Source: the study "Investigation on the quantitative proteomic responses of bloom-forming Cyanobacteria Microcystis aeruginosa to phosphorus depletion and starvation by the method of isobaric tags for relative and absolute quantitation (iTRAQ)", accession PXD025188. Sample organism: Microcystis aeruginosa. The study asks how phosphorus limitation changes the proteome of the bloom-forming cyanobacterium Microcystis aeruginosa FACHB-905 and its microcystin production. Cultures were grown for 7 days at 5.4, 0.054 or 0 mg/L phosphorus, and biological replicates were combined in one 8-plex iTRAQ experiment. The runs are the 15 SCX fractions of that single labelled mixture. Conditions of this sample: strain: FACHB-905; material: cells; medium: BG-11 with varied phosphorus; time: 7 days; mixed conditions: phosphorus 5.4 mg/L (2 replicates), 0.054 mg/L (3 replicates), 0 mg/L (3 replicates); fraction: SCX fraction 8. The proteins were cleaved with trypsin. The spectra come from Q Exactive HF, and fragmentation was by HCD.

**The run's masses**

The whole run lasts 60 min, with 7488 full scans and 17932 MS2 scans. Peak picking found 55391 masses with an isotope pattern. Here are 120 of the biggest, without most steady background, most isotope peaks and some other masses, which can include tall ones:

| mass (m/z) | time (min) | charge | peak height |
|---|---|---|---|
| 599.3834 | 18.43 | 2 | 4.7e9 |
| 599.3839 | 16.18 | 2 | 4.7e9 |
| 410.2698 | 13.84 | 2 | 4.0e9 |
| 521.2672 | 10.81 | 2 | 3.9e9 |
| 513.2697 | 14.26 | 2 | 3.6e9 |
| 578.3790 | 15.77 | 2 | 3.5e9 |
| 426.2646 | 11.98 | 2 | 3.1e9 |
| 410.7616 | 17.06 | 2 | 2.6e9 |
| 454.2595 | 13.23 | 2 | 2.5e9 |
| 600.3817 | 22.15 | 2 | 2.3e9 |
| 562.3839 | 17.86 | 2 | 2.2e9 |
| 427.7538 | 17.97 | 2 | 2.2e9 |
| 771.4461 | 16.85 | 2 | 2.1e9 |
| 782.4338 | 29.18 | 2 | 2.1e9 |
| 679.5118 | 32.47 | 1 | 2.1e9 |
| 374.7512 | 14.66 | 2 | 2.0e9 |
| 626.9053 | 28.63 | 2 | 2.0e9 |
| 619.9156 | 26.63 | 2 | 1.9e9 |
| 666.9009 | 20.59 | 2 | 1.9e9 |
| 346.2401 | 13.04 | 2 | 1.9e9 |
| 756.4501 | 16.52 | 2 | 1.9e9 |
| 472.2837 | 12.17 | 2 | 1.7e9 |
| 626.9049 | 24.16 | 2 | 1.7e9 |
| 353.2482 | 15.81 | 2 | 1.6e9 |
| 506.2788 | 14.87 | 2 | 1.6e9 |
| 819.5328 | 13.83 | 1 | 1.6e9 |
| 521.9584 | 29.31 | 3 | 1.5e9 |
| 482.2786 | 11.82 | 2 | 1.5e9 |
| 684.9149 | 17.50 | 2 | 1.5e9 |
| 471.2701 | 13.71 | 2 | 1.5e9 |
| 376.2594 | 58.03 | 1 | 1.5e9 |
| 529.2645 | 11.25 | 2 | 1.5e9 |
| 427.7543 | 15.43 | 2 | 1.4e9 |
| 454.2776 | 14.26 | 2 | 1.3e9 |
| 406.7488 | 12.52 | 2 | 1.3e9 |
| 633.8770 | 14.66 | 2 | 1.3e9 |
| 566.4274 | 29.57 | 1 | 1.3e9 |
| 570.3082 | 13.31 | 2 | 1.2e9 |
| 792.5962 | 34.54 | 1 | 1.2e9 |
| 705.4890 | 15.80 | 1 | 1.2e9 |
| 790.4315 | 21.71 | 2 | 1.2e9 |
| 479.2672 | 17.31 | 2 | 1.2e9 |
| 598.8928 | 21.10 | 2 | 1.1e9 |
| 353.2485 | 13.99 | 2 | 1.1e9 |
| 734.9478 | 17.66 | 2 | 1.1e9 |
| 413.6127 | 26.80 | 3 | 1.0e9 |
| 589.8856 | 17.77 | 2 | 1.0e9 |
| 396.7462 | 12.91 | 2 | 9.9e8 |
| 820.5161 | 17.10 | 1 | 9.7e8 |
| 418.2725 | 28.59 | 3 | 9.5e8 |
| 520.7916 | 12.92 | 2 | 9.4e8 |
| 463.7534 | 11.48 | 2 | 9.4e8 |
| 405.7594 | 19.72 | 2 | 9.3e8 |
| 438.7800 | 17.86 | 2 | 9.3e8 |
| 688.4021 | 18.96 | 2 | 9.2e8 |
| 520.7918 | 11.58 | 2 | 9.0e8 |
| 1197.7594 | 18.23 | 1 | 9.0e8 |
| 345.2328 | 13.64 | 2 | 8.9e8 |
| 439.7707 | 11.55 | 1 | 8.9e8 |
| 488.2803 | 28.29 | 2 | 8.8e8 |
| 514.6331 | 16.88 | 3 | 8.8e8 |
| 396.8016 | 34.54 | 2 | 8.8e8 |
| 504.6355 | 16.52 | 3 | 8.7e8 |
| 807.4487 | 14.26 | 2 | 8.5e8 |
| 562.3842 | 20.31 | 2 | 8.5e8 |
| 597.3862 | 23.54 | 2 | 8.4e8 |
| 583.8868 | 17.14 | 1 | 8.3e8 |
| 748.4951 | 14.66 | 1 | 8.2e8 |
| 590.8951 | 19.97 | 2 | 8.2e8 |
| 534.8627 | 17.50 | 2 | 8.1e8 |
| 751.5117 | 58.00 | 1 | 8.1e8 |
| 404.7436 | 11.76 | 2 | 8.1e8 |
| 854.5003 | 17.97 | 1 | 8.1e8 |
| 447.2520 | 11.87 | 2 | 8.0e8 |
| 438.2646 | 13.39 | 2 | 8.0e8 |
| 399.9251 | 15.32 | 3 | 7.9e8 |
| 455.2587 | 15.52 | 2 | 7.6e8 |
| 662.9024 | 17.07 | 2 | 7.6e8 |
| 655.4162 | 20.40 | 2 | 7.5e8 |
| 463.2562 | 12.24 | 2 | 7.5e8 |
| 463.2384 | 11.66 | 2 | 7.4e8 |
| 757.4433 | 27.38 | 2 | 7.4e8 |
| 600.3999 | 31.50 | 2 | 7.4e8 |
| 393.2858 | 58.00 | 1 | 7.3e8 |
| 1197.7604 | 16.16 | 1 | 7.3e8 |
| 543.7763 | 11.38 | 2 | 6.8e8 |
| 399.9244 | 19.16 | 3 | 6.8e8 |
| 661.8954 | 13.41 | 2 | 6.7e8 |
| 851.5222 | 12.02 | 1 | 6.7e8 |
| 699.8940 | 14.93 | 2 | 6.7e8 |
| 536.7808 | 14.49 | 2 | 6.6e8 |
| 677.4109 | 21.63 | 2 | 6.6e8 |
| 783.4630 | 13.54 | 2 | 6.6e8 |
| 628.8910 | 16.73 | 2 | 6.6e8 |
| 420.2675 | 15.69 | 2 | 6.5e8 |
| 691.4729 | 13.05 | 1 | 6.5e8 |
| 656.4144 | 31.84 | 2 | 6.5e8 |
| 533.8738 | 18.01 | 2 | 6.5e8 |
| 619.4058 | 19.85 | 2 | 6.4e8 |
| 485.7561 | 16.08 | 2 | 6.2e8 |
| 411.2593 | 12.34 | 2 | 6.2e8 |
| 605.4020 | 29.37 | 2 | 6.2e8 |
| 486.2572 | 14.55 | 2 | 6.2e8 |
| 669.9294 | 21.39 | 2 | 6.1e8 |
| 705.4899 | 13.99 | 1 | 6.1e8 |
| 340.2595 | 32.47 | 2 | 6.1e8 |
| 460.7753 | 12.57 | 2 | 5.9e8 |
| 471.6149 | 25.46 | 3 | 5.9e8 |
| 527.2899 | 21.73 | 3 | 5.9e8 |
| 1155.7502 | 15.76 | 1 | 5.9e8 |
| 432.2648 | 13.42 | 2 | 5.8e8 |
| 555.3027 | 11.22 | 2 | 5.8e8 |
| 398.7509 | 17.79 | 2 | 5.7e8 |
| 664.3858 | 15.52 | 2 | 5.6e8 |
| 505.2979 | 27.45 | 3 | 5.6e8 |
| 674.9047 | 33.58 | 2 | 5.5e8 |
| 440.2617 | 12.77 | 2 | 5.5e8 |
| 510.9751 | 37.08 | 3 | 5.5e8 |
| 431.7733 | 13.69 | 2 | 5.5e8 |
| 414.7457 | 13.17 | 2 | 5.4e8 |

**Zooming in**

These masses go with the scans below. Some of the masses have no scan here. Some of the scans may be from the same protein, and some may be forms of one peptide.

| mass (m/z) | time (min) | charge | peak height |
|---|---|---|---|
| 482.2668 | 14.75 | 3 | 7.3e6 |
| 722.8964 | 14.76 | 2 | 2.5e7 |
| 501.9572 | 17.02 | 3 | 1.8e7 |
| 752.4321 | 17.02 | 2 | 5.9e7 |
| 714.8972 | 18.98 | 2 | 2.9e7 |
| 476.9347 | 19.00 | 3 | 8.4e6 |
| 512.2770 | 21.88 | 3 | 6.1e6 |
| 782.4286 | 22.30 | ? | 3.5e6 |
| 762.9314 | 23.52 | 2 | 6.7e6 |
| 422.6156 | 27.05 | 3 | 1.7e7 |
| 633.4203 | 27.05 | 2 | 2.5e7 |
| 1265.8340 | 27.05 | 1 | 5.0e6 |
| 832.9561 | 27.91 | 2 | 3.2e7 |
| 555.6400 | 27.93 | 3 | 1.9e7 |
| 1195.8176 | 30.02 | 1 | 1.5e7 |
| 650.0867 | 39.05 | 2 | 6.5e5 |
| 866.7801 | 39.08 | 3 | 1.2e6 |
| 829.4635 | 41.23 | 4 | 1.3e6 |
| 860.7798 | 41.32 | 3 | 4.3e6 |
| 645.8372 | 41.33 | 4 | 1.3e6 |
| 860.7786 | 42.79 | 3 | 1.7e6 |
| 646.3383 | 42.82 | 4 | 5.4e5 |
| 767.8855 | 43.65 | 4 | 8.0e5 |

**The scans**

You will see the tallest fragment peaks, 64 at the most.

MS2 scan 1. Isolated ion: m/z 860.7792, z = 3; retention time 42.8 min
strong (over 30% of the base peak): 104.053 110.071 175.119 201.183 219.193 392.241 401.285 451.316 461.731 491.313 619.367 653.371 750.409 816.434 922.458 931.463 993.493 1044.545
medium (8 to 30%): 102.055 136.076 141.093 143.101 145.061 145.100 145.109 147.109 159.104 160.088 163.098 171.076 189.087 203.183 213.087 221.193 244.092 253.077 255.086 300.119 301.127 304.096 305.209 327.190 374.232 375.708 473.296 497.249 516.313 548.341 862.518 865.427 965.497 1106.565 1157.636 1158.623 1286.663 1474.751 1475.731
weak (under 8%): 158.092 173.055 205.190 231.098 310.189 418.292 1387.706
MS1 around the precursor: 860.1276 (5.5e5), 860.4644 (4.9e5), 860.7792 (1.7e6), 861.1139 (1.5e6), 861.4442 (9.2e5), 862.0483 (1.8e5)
Rank 1: (+304.21)-SVGAMN(+0.98)GAISTEILDYHDLLR
Chance of being right: 98%
Competing matches: none close
Annotation:
* 993.49 = b8
* 110.07 = immonium H
* 619.37 = b4
* 816.43 = y6
* 931.46 = y7
* 1044.55 = y8
* 175.12 = y1
* 922.46 = b7
* 750.41 = b5
* 401.29 = y3
* 104.05 = immonium M
* 392.24 = b1
* 491.31 = b2
* 653.37 = y5
* 865.43 = b6
* 171.08 = internal ST-H2O
* 1157.64 = y9
* 1474.75 = y12
* 516.31 = y4
* 548.34 = b3
* 145.06 = internal N(+0.98)G-CO
* 244.09 = internal N(+0.98)GA
* 327.19 = y5++
* 1286.66 = y10
* 1106.57 = b9
* 301.13 = internal YH
* 304.10 = internal MN(+0.98)G
* 965.50 = a8
* 102.06 = immonium E
* 136.08 = immonium Y
* 473.30 = b2-H2O
* 213.09 = internal TE-H2O
* 189.09 = internal ST
* 1387.71 = y11
* 231.10 = internal TE
* 173.06 = internal N(+0.98)G
* 158.09 = y1-NH3

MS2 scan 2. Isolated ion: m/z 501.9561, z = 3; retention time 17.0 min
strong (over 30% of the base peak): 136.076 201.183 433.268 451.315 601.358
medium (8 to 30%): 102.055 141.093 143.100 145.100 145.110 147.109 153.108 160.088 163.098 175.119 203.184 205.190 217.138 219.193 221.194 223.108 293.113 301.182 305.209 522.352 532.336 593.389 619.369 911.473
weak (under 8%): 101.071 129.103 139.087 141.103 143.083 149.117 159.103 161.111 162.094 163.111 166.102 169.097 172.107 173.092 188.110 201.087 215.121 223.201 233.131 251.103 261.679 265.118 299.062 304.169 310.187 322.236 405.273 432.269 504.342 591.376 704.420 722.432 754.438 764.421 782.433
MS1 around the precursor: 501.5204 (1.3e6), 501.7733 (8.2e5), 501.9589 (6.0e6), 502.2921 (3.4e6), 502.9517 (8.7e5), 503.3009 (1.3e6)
Rank 1: (+304.21)-QVSYEAAK(+304.21)
Chance of being right: 99%
Competing matches: none close
Annotation:
* 136.08 = immonium Y
* 433.27 = b1
* 451.32 = y1
* 601.36 = b3-H2O
* 522.35 = y2
* 532.34 = b2
* 619.37 = b3
* 102.06 = immonium E
* 223.11 = internal SY-CO
* 593.39 = y3
* 305.21 = cleaved tag
* 293.11 = internal YE
* 911.47 = b5
* 782.43 = b4
* 504.34 = a2
* 265.12 = internal YE-CO
* 251.10 = internal SY
* 405.27 = a1
* 764.42 = b4-H2O
* 101.07 = immonium Q
* 173.09 = internal EA-CO
* 722.43 = y4
* 261.68 = y2++
* 591.38 = a3
* 754.44 = a4
* 704.42 = y4-H2O
* 143.08 = internal AA
* 201.09 = internal EA

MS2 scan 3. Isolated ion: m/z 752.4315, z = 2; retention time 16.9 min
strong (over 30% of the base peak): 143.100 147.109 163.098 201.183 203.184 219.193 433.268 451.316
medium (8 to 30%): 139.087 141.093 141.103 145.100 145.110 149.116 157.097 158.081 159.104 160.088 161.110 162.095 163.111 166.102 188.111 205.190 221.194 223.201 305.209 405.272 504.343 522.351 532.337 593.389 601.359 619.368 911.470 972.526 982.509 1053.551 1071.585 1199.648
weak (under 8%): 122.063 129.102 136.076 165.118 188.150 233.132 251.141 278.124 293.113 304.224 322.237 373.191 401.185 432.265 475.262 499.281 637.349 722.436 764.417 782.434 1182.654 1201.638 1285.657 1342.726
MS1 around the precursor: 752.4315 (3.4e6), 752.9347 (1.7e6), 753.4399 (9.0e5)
The same neutral mass as scan 2, in a different charge state and at about the same time. Recurring here: that scan's b2, b3, b4, b5, y1, y2, y3 and y4.
Rank 1: (+304.21)-QVSYEAAK(+304.21)
Chance of being right: 99%
Competing matches: none close
Annotation:
* 433.27 = b1
* 451.32 = y1
* 532.34 = b2
* 305.21 = cleaved tag
* 593.39 = y3
* 911.47 = b5
* 982.51 = b6
* 522.35 = y2
* 619.37 = b3
* 405.27 = a1
* 972.53 = y6
* 601.36 = b3-H2O
* 1053.55 = b7
* 504.34 = a2
* 1071.59 = y7
* 136.08 = immonium Y
* 782.43 = b4
* 722.44 = y4
* 764.42 = b4-H2O

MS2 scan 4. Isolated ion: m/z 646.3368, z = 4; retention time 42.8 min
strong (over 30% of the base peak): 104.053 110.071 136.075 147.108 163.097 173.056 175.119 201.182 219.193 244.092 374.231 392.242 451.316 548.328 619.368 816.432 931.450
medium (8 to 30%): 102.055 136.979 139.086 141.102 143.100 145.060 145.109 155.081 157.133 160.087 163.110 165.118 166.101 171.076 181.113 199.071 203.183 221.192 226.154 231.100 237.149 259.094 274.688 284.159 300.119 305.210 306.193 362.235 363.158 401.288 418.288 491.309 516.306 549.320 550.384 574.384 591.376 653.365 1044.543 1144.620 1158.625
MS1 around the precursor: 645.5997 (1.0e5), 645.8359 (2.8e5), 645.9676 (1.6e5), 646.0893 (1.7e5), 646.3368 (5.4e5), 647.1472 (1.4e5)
Rank 1: (+304.21)-SVGAMN(+0.98)GAISTEILDYHDLLR at M+2
Chance of being right: 85%
Competing matches: none close
Annotation:
* 619.37 = b4
* 104.05 = immonium M
* 548.33 = b3
* 175.12 = y1
* 816.43 = y6
* 244.09 = internal N(+0.98)GA
* 392.24 = b1
* 110.07 = immonium H
* 136.08 = immonium Y
* 931.45 = y7
* 1044.54 = y8
* 591.38 = a4
* 401.29 = y3
* 305.21 = cleaved tag
* 516.31 = y4
* 491.31 = b2
* 102.06 = immonium E
* 653.37 = y5

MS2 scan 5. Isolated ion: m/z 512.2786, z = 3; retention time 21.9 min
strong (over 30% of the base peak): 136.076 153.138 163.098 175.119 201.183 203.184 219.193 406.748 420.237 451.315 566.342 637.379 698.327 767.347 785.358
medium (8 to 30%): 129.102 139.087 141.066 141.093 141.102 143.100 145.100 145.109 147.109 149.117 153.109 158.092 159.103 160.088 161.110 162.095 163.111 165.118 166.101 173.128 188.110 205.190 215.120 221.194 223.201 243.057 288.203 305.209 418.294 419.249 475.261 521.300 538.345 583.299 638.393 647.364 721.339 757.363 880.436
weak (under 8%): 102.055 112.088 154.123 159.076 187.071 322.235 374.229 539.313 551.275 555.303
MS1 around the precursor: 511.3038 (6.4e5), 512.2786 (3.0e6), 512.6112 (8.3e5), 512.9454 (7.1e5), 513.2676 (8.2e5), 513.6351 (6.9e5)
Rank 1: (+304.21)-DYDSLADK(+304.21)
Chance of being right: 95%
Competing matches: none close
Annotation:
* 420.24 = b1
* 451.32 = y1
* 698.33 = b3
* 767.35 = b4-H2O
* 785.36 = b4
* 566.34 = y2
* 136.08 = immonium Y
* 637.38 = y3
* 305.21 = cleaved tag
* 583.30 = b2
* 757.36 = a4
* 419.25 = y5++
* 880.44 = b5-H2O
* 555.30 = a2

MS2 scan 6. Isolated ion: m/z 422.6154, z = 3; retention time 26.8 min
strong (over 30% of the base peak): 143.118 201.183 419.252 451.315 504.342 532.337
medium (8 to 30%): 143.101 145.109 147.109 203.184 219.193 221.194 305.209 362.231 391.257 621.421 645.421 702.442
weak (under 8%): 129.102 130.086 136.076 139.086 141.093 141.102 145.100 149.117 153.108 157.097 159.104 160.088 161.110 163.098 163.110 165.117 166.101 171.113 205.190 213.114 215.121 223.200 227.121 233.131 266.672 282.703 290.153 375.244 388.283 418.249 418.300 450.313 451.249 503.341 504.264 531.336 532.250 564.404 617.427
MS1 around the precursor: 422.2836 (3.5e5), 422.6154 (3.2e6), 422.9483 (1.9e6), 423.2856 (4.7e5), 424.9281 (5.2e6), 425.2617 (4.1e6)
Rank 1: (+304.21)-GGLIGIK(+304.21)
Chance of being right: 85%
Competing matches: none close
Annotation:
* 419.25 = b2
* 532.34 = b3
* 451.32 = y1
* 504.34 = a3
* 143.12 = internal GL-CO
* 702.44 = b5
* 621.42 = y3
* 362.23 = b1
* 305.21 = cleaved tag
* 645.42 = b4
* 391.26 = a2
* 564.40 = y2
* 171.11 = internal GL
* 617.43 = a4
* 282.70 = y2++

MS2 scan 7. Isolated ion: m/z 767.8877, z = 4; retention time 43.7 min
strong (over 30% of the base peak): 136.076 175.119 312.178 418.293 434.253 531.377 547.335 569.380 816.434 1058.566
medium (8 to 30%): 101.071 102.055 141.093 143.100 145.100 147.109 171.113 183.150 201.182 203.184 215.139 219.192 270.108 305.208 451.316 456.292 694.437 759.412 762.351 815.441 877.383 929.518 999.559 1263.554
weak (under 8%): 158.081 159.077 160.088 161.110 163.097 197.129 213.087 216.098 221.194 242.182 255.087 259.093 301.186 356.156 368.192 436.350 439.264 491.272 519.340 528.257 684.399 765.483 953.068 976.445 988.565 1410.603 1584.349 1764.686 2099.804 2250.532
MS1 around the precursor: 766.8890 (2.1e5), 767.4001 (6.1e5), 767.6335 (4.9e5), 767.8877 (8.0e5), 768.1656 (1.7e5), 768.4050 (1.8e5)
Rank 1: (+304.21)-ELPDGLEITGGTGLFGTEVDSFTDHR at M+1
Chance of being right: 99%
Competing matches: none close
Annotation:
* 312.18 = y2
* 547.34 = b2
* 434.25 = b1
* 816.43 = b5
* 175.12 = y1
* 1058.57 = b7
* 102.06 = immonium E
* 270.11 = internal PDG
* 929.52 = b6
* 762.35 = y6
* 1263.55 = y11
* 759.41 = b4
* 215.14 = internal IT
* 877.38 = y7
* 171.11 = internal GL
* 519.34 = a2
* 976.45 = y8
* 159.08 = internal TG
* 1410.60 = y12
* 213.09 = internal PD
* 216.10 = internal TGG
* 528.26 = y4
* 197.13 = internal IT-H2O

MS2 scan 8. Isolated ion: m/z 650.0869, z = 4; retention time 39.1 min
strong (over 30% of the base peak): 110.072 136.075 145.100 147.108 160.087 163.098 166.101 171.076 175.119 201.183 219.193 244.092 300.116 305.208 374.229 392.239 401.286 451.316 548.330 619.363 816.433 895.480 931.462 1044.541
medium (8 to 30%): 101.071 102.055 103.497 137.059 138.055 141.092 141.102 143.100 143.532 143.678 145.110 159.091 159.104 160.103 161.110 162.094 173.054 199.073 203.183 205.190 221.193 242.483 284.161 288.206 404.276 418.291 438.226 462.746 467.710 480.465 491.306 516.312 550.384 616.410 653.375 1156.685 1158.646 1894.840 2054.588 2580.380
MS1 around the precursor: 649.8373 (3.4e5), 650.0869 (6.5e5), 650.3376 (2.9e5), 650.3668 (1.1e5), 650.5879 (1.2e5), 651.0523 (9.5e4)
Rank 1: (+304.21)-SVGAM(+15.99)N(+0.98)GAISTEILDYHDLLR at M+1
Chance of being right: 75%
Competing matches: (+304.21)-SVGAM(+15.99)NGAISTEILDYHDLLR at M+2, probability 10%
Annotation (top candidate):
* 548.33 = b3
* 619.36 = b4
* 931.46 = y7
* 392.24 = b1
* 816.43 = y6
* 1044.54 = y8
* 244.09 = internal N(+0.98)GA
* 175.12 = y1
* 401.29 = y3
* 110.07 = immonium H
* 136.08 = immonium Y
* 653.38 = y5
* 491.31 = b2
* 516.31 = y4
* 102.06 = immonium E
* 288.21 = y2

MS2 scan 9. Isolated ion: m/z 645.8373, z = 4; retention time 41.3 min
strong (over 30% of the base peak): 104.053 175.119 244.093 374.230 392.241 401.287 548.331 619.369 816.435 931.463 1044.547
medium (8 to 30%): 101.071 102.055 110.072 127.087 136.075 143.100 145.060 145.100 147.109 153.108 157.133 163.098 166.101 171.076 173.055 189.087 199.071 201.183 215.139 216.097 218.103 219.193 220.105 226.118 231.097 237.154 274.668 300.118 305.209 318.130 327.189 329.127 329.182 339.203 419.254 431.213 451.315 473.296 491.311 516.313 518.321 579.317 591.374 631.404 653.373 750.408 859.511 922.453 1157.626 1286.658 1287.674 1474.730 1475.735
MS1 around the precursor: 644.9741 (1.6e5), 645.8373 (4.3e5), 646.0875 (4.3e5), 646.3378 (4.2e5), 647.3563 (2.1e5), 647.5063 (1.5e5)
Same neutral mass as scan 1, at another charge, but 2 min earlier. The peaks in common include scan 1's y5, y5++, y6, y7, y8, y9, y10 and y12.
Rank 1: (+304.21)-SVGAMN(+0.98)GAISTEILDYHDLLR
Chance of being right: 85%
Competing matches: none close
Annotation:
* 548.33 = b3
* 619.37 = b4
* 104.05 = immonium M
* 244.09 = internal N(+0.98)GA
* 816.44 = y6
* 1044.55 = y8
* 392.24 = b1
* 931.46 = y7
* 175.12 = y1
* 401.29 = y3
* 300.12 = internal STE-H2O
* 173.06 = internal N(+0.98)G
* 171.08 = internal ST-H2O
* 110.07 = immonium H
* 591.37 = a4
* 318.13 = internal STE
* 1157.63 = y9
* 516.31 = y4
* 491.31 = b2
* 653.37 = y5
* 750.41 = b5
* 145.06 = internal N(+0.98)G-CO
* 231.10 = internal TE
* 1475.74 = y12 isotope
* 102.06 = immonium E
* 189.09 = internal ST
* 1474.73 = y12
* 922.45 = b7
* 305.21 = cleaved tag
* 1286.66 = y10
* 431.21 = internal ISTE
* 473.30 = b2-H2O
* 329.18 = internal GAIS
* 579.32 = y9++
* 136.08 = immonium Y
* 327.19 = y5++

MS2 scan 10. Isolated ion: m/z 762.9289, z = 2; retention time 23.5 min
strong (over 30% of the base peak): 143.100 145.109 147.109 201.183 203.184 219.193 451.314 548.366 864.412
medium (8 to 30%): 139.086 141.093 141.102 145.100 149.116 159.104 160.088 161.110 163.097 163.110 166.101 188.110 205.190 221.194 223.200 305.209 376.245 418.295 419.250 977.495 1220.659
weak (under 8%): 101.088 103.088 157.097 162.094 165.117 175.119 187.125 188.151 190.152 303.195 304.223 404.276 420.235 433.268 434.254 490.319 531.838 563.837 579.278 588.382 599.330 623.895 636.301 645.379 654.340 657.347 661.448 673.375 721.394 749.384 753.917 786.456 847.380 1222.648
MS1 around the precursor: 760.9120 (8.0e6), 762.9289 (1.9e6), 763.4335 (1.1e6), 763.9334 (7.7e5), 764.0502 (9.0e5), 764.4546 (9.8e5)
Rank 1: (+304.21)-NC(+57.02)GLDIPK(+304.21)
Chance of being right: 90%
Competing matches: none close
Annotation:
* 864.41 = b5
* 548.37 = y2
* 451.31 = y1
* 305.21 = cleaved tag
* 419.25 = b1
* 977.50 = b6
* 661.45 = y3
* 636.30 = b3
* 721.39 = a4
* 579.28 = b2
* 749.38 = b4
* 753.92 = parent-H2O++
* 847.38 = b5-NH3

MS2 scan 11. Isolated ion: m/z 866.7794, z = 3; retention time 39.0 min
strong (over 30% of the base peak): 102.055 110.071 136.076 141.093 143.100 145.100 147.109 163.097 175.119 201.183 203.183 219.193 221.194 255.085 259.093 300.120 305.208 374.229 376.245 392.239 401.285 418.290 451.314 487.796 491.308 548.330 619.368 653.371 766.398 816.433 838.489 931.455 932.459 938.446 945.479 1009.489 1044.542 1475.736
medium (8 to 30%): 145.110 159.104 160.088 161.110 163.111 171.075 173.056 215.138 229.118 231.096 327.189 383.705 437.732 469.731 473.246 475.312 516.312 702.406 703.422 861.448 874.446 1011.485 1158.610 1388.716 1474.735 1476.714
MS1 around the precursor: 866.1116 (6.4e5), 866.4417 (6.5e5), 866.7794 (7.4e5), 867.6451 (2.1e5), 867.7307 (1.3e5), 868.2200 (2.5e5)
Rank 1: (+304.21)-SVGAM(+15.99)N(+0.98)GAISTEILDYHDLLR at M+2
Chance of being right: 90%
Competing matches: none close
Annotation:
* 175.12 = y1
* 816.43 = y6
* 1009.49 = b8
* 401.29 = y3
* 619.37 = b4
* 305.21 = cleaved tag
* 110.07 = immonium H
* 392.24 = b1
* 1044.54 = y8
* 932.46 = y7 isotope
* 491.31 = b2
* 766.40 = b5
* 548.33 = b3
* 931.46 = y7
* 136.08 = immonium Y
* 102.06 = immonium E
* 653.37 = y5
* 1475.74 = y12 isotope
* 938.45 = b7
* 516.31 = y4
* 1474.74 = y12
* 327.19 = y5++
* 702.41 = b5-CH4SO

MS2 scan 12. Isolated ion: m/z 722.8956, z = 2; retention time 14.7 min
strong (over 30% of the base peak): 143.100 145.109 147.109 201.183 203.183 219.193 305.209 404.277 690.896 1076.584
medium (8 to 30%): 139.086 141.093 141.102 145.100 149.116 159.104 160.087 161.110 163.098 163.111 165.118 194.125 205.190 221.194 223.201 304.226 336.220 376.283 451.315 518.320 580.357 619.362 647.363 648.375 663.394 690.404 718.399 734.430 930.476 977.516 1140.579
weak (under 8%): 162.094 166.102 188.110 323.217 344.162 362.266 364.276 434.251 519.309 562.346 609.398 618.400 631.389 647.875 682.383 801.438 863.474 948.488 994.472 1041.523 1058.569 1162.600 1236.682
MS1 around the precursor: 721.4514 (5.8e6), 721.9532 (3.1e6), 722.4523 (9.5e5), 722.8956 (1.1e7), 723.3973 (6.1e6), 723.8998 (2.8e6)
Rank 1: (+304.21)-VNEAM(+15.99)EK(+304.21)
Chance of being right: 99%
Competing matches: none close
Annotation:
* 404.28 = b1
* 690.90 = parent-CH4SO++
* 305.21 = cleaved tag
* 451.32 = y1
* 647.36 = b3
* 718.40 = b4
* 518.32 = b2
* 977.52 = y6-CH4SO
* 376.28 = a1
* 663.39 = y3-CH4SO
* 580.36 = y2
* 930.48 = b6-CH4SO
* 734.43 = y4-CH4SO
* 690.40 = a4
* 619.36 = a3
* 801.44 = b5-CH4SO
* 562.35 = y2-H2O
* 863.47 = y5-CH4SO
* 994.47 = b6

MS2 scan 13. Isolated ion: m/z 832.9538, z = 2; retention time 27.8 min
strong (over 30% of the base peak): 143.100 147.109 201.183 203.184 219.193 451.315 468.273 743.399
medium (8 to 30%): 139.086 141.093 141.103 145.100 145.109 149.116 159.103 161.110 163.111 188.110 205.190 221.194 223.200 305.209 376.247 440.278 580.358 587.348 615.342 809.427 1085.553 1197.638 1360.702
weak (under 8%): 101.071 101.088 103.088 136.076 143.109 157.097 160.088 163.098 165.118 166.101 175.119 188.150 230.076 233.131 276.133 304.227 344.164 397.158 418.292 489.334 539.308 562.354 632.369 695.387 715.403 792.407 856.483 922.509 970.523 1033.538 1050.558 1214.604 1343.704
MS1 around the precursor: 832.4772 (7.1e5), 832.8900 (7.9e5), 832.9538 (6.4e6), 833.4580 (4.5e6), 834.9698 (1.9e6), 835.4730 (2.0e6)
Rank 1: (+304.21)-YFQINDEK(+304.21)
Chance of being right: 98%
Competing matches: none close
Annotation:
* 468.27 = b1
* 743.40 = b3
* 451.32 = y1
* 305.21 = cleaved tag
* 440.28 = a1
* 615.34 = b2
* 580.36 = y2
* 587.35 = a2
* 809.43 = y4
* 1085.55 = b6
* 1197.64 = y7
* 715.40 = a3
* 856.48 = b4
* 562.35 = y2-H2O
* 136.08 = immonium Y
* 922.51 = y5
* 101.07 = immonium Q
* 695.39 = y3
* 1214.60 = b7
* 970.52 = b5
* 792.41 = y4-NH3
* 1050.56 = y6
* 1033.54 = y6-NH3

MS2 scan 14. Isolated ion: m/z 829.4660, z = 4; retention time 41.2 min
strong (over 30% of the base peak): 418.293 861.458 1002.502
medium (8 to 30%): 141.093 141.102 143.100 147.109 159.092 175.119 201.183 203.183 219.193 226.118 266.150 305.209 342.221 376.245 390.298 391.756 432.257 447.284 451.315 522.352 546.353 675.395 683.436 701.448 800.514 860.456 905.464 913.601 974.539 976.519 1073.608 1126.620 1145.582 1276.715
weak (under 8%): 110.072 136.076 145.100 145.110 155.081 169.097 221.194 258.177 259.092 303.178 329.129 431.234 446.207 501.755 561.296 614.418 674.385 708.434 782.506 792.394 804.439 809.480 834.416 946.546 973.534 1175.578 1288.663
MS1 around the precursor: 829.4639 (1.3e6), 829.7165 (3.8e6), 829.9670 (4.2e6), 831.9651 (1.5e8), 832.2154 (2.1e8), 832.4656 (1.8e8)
Rank 1: (+304.21)-IPVSVLIPAK(+304.21)NEESNLPAC(+57.02)LESVAR
Chance of being right: 99%
Competing matches: none close
Annotation:
* 418.29 = b1
* 1002.50 = y9
* 800.51 = b5
* 683.44 = b4-H2O
* 913.60 = b6
* 701.45 = b4
* 175.12 = y1
* 905.46 = y8
* 432.26 = y4
* 390.30 = a1
* 834.42 = y7
* 782.51 = b5-H2O
* 561.30 = y5
* 501.76 = y9++
* 674.39 = y6
* 614.42 = b3
* 329.13 = internal PAC(+57.02)

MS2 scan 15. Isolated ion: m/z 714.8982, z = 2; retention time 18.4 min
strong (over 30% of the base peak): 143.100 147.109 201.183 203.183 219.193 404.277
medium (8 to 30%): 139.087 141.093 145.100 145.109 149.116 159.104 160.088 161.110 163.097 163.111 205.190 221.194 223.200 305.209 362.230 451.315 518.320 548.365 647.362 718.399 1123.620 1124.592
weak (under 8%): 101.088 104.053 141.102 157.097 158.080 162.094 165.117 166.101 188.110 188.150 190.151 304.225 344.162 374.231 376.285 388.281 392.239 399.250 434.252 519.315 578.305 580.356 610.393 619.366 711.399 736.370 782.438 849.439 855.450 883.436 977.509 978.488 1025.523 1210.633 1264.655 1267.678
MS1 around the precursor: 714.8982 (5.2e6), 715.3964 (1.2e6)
Compared with scan 12, the neutral mass is about 15.99 Da lighter. Shared peaks include that scan's b1, b2, b3, b4, y1 and y2. Shifted by that mass: scan 12's b6 to 978.49.
Rank 1: (+304.21)-VNEAMEK(+304.21)
Chance of being right: 99%
Competing matches: none close
Annotation:
* 404.28 = b1
* 451.32 = y1
* 305.21 = cleaved tag
* 647.36 = b3
* 718.40 = b4
* 518.32 = b2
* 376.29 = a1
* 1025.52 = y6
* 580.36 = y2
* 782.44 = y4
* 978.49 = b6
* 849.44 = b5
* 711.40 = y3
* 619.37 = a3
* 104.05 = immonium M

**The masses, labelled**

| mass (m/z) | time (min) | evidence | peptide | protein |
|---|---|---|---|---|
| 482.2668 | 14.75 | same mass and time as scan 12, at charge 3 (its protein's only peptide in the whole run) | (+304.21)-VNEAM(+15.99)EK(+304.21) | alcohol dehydrogenase (NADP(+)) (B0JW26) (rests on one peptide) |
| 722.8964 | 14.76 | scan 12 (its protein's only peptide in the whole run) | (+304.21)-VNEAM(+15.99)EK(+304.21) | alcohol dehydrogenase (NADP(+)) (B0JW26) (rests on one peptide) |
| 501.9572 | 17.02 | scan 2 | (+304.21)-QVSYEAAK(+304.21) | oligopeptidase A (B0JT09) |
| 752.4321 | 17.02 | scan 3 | (+304.21)-QVSYEAAK(+304.21) | oligopeptidase A (B0JT09) |
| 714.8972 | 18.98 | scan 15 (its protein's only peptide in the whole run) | (+304.21)-VNEAMEK(+304.21) | alcohol dehydrogenase (NADP(+)) (B0JW26) (rests on one peptide) |
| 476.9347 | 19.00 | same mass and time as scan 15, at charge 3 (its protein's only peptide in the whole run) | (+304.21)-VNEAMEK(+304.21) | alcohol dehydrogenase (NADP(+)) (B0JW26) (rests on one peptide) |
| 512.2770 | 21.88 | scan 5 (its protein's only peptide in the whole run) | (+304.21)-DYDSLADK(+304.21) | lysS (rests on one peptide) |
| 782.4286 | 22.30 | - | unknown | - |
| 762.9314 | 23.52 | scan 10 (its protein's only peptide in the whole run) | (+304.21)-NC(+57.02)GLDIPK(+304.21) | Uncharacterized protein (B0JMN7) (rests on one peptide) |
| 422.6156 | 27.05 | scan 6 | (+304.21)-GGLIGIK(+304.21) | ssb |
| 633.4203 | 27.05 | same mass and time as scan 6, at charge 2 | (+304.21)-GGLIGIK(+304.21) | ssb |
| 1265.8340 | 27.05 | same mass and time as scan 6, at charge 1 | (+304.21)-GGLIGIK(+304.21) | ssb |
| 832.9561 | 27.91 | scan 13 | (+304.21)-YFQINDEK(+304.21) | oligopeptidase A (B0JT09) |
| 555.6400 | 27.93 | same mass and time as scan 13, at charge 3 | (+304.21)-YFQINDEK(+304.21) | oligopeptidase A (B0JT09) |
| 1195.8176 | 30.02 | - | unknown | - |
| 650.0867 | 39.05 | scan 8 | (+304.21)-SVGAM(+15.99)N(+0.98)GAISTEILDYHDLLR at M+1 (uncertain) | carA |
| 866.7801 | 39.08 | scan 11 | (+304.21)-SVGAM(+15.99)N(+0.98)GAISTEILDYHDLLR at M+2 | carA |
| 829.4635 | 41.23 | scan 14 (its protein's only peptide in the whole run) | (+304.21)-IPVSVLIPAK(+304.21)NEESNLPAC(+57.02)LESVAR | Probable glycosyl transferase (B0JS47) (rests on one peptide) |
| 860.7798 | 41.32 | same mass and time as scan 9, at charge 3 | (+304.21)-SVGAMN(+0.98)GAISTEILDYHDLLR | carA |
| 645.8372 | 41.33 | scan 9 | (+304.21)-SVGAMN(+0.98)GAISTEILDYHDLLR | carA |
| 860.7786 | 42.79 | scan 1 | (+304.21)-SVGAMN(+0.98)GAISTEILDYHDLLR | carA |
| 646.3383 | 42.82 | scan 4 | (+304.21)-SVGAMN(+0.98)GAISTEILDYHDLLR at M+2 | carA |
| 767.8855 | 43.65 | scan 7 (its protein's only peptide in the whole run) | (+304.21)-ELPDGLEITGGTGLFGTEVDSFTDHR at M+1 | aroA (rests on one peptide) |

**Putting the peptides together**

- Scans 2, 3 and 13: 2 peptides of oligopeptidase A (MAE_12310, B0JT09). These scans cover residues 307-314 and 394-401 of its 683 residues.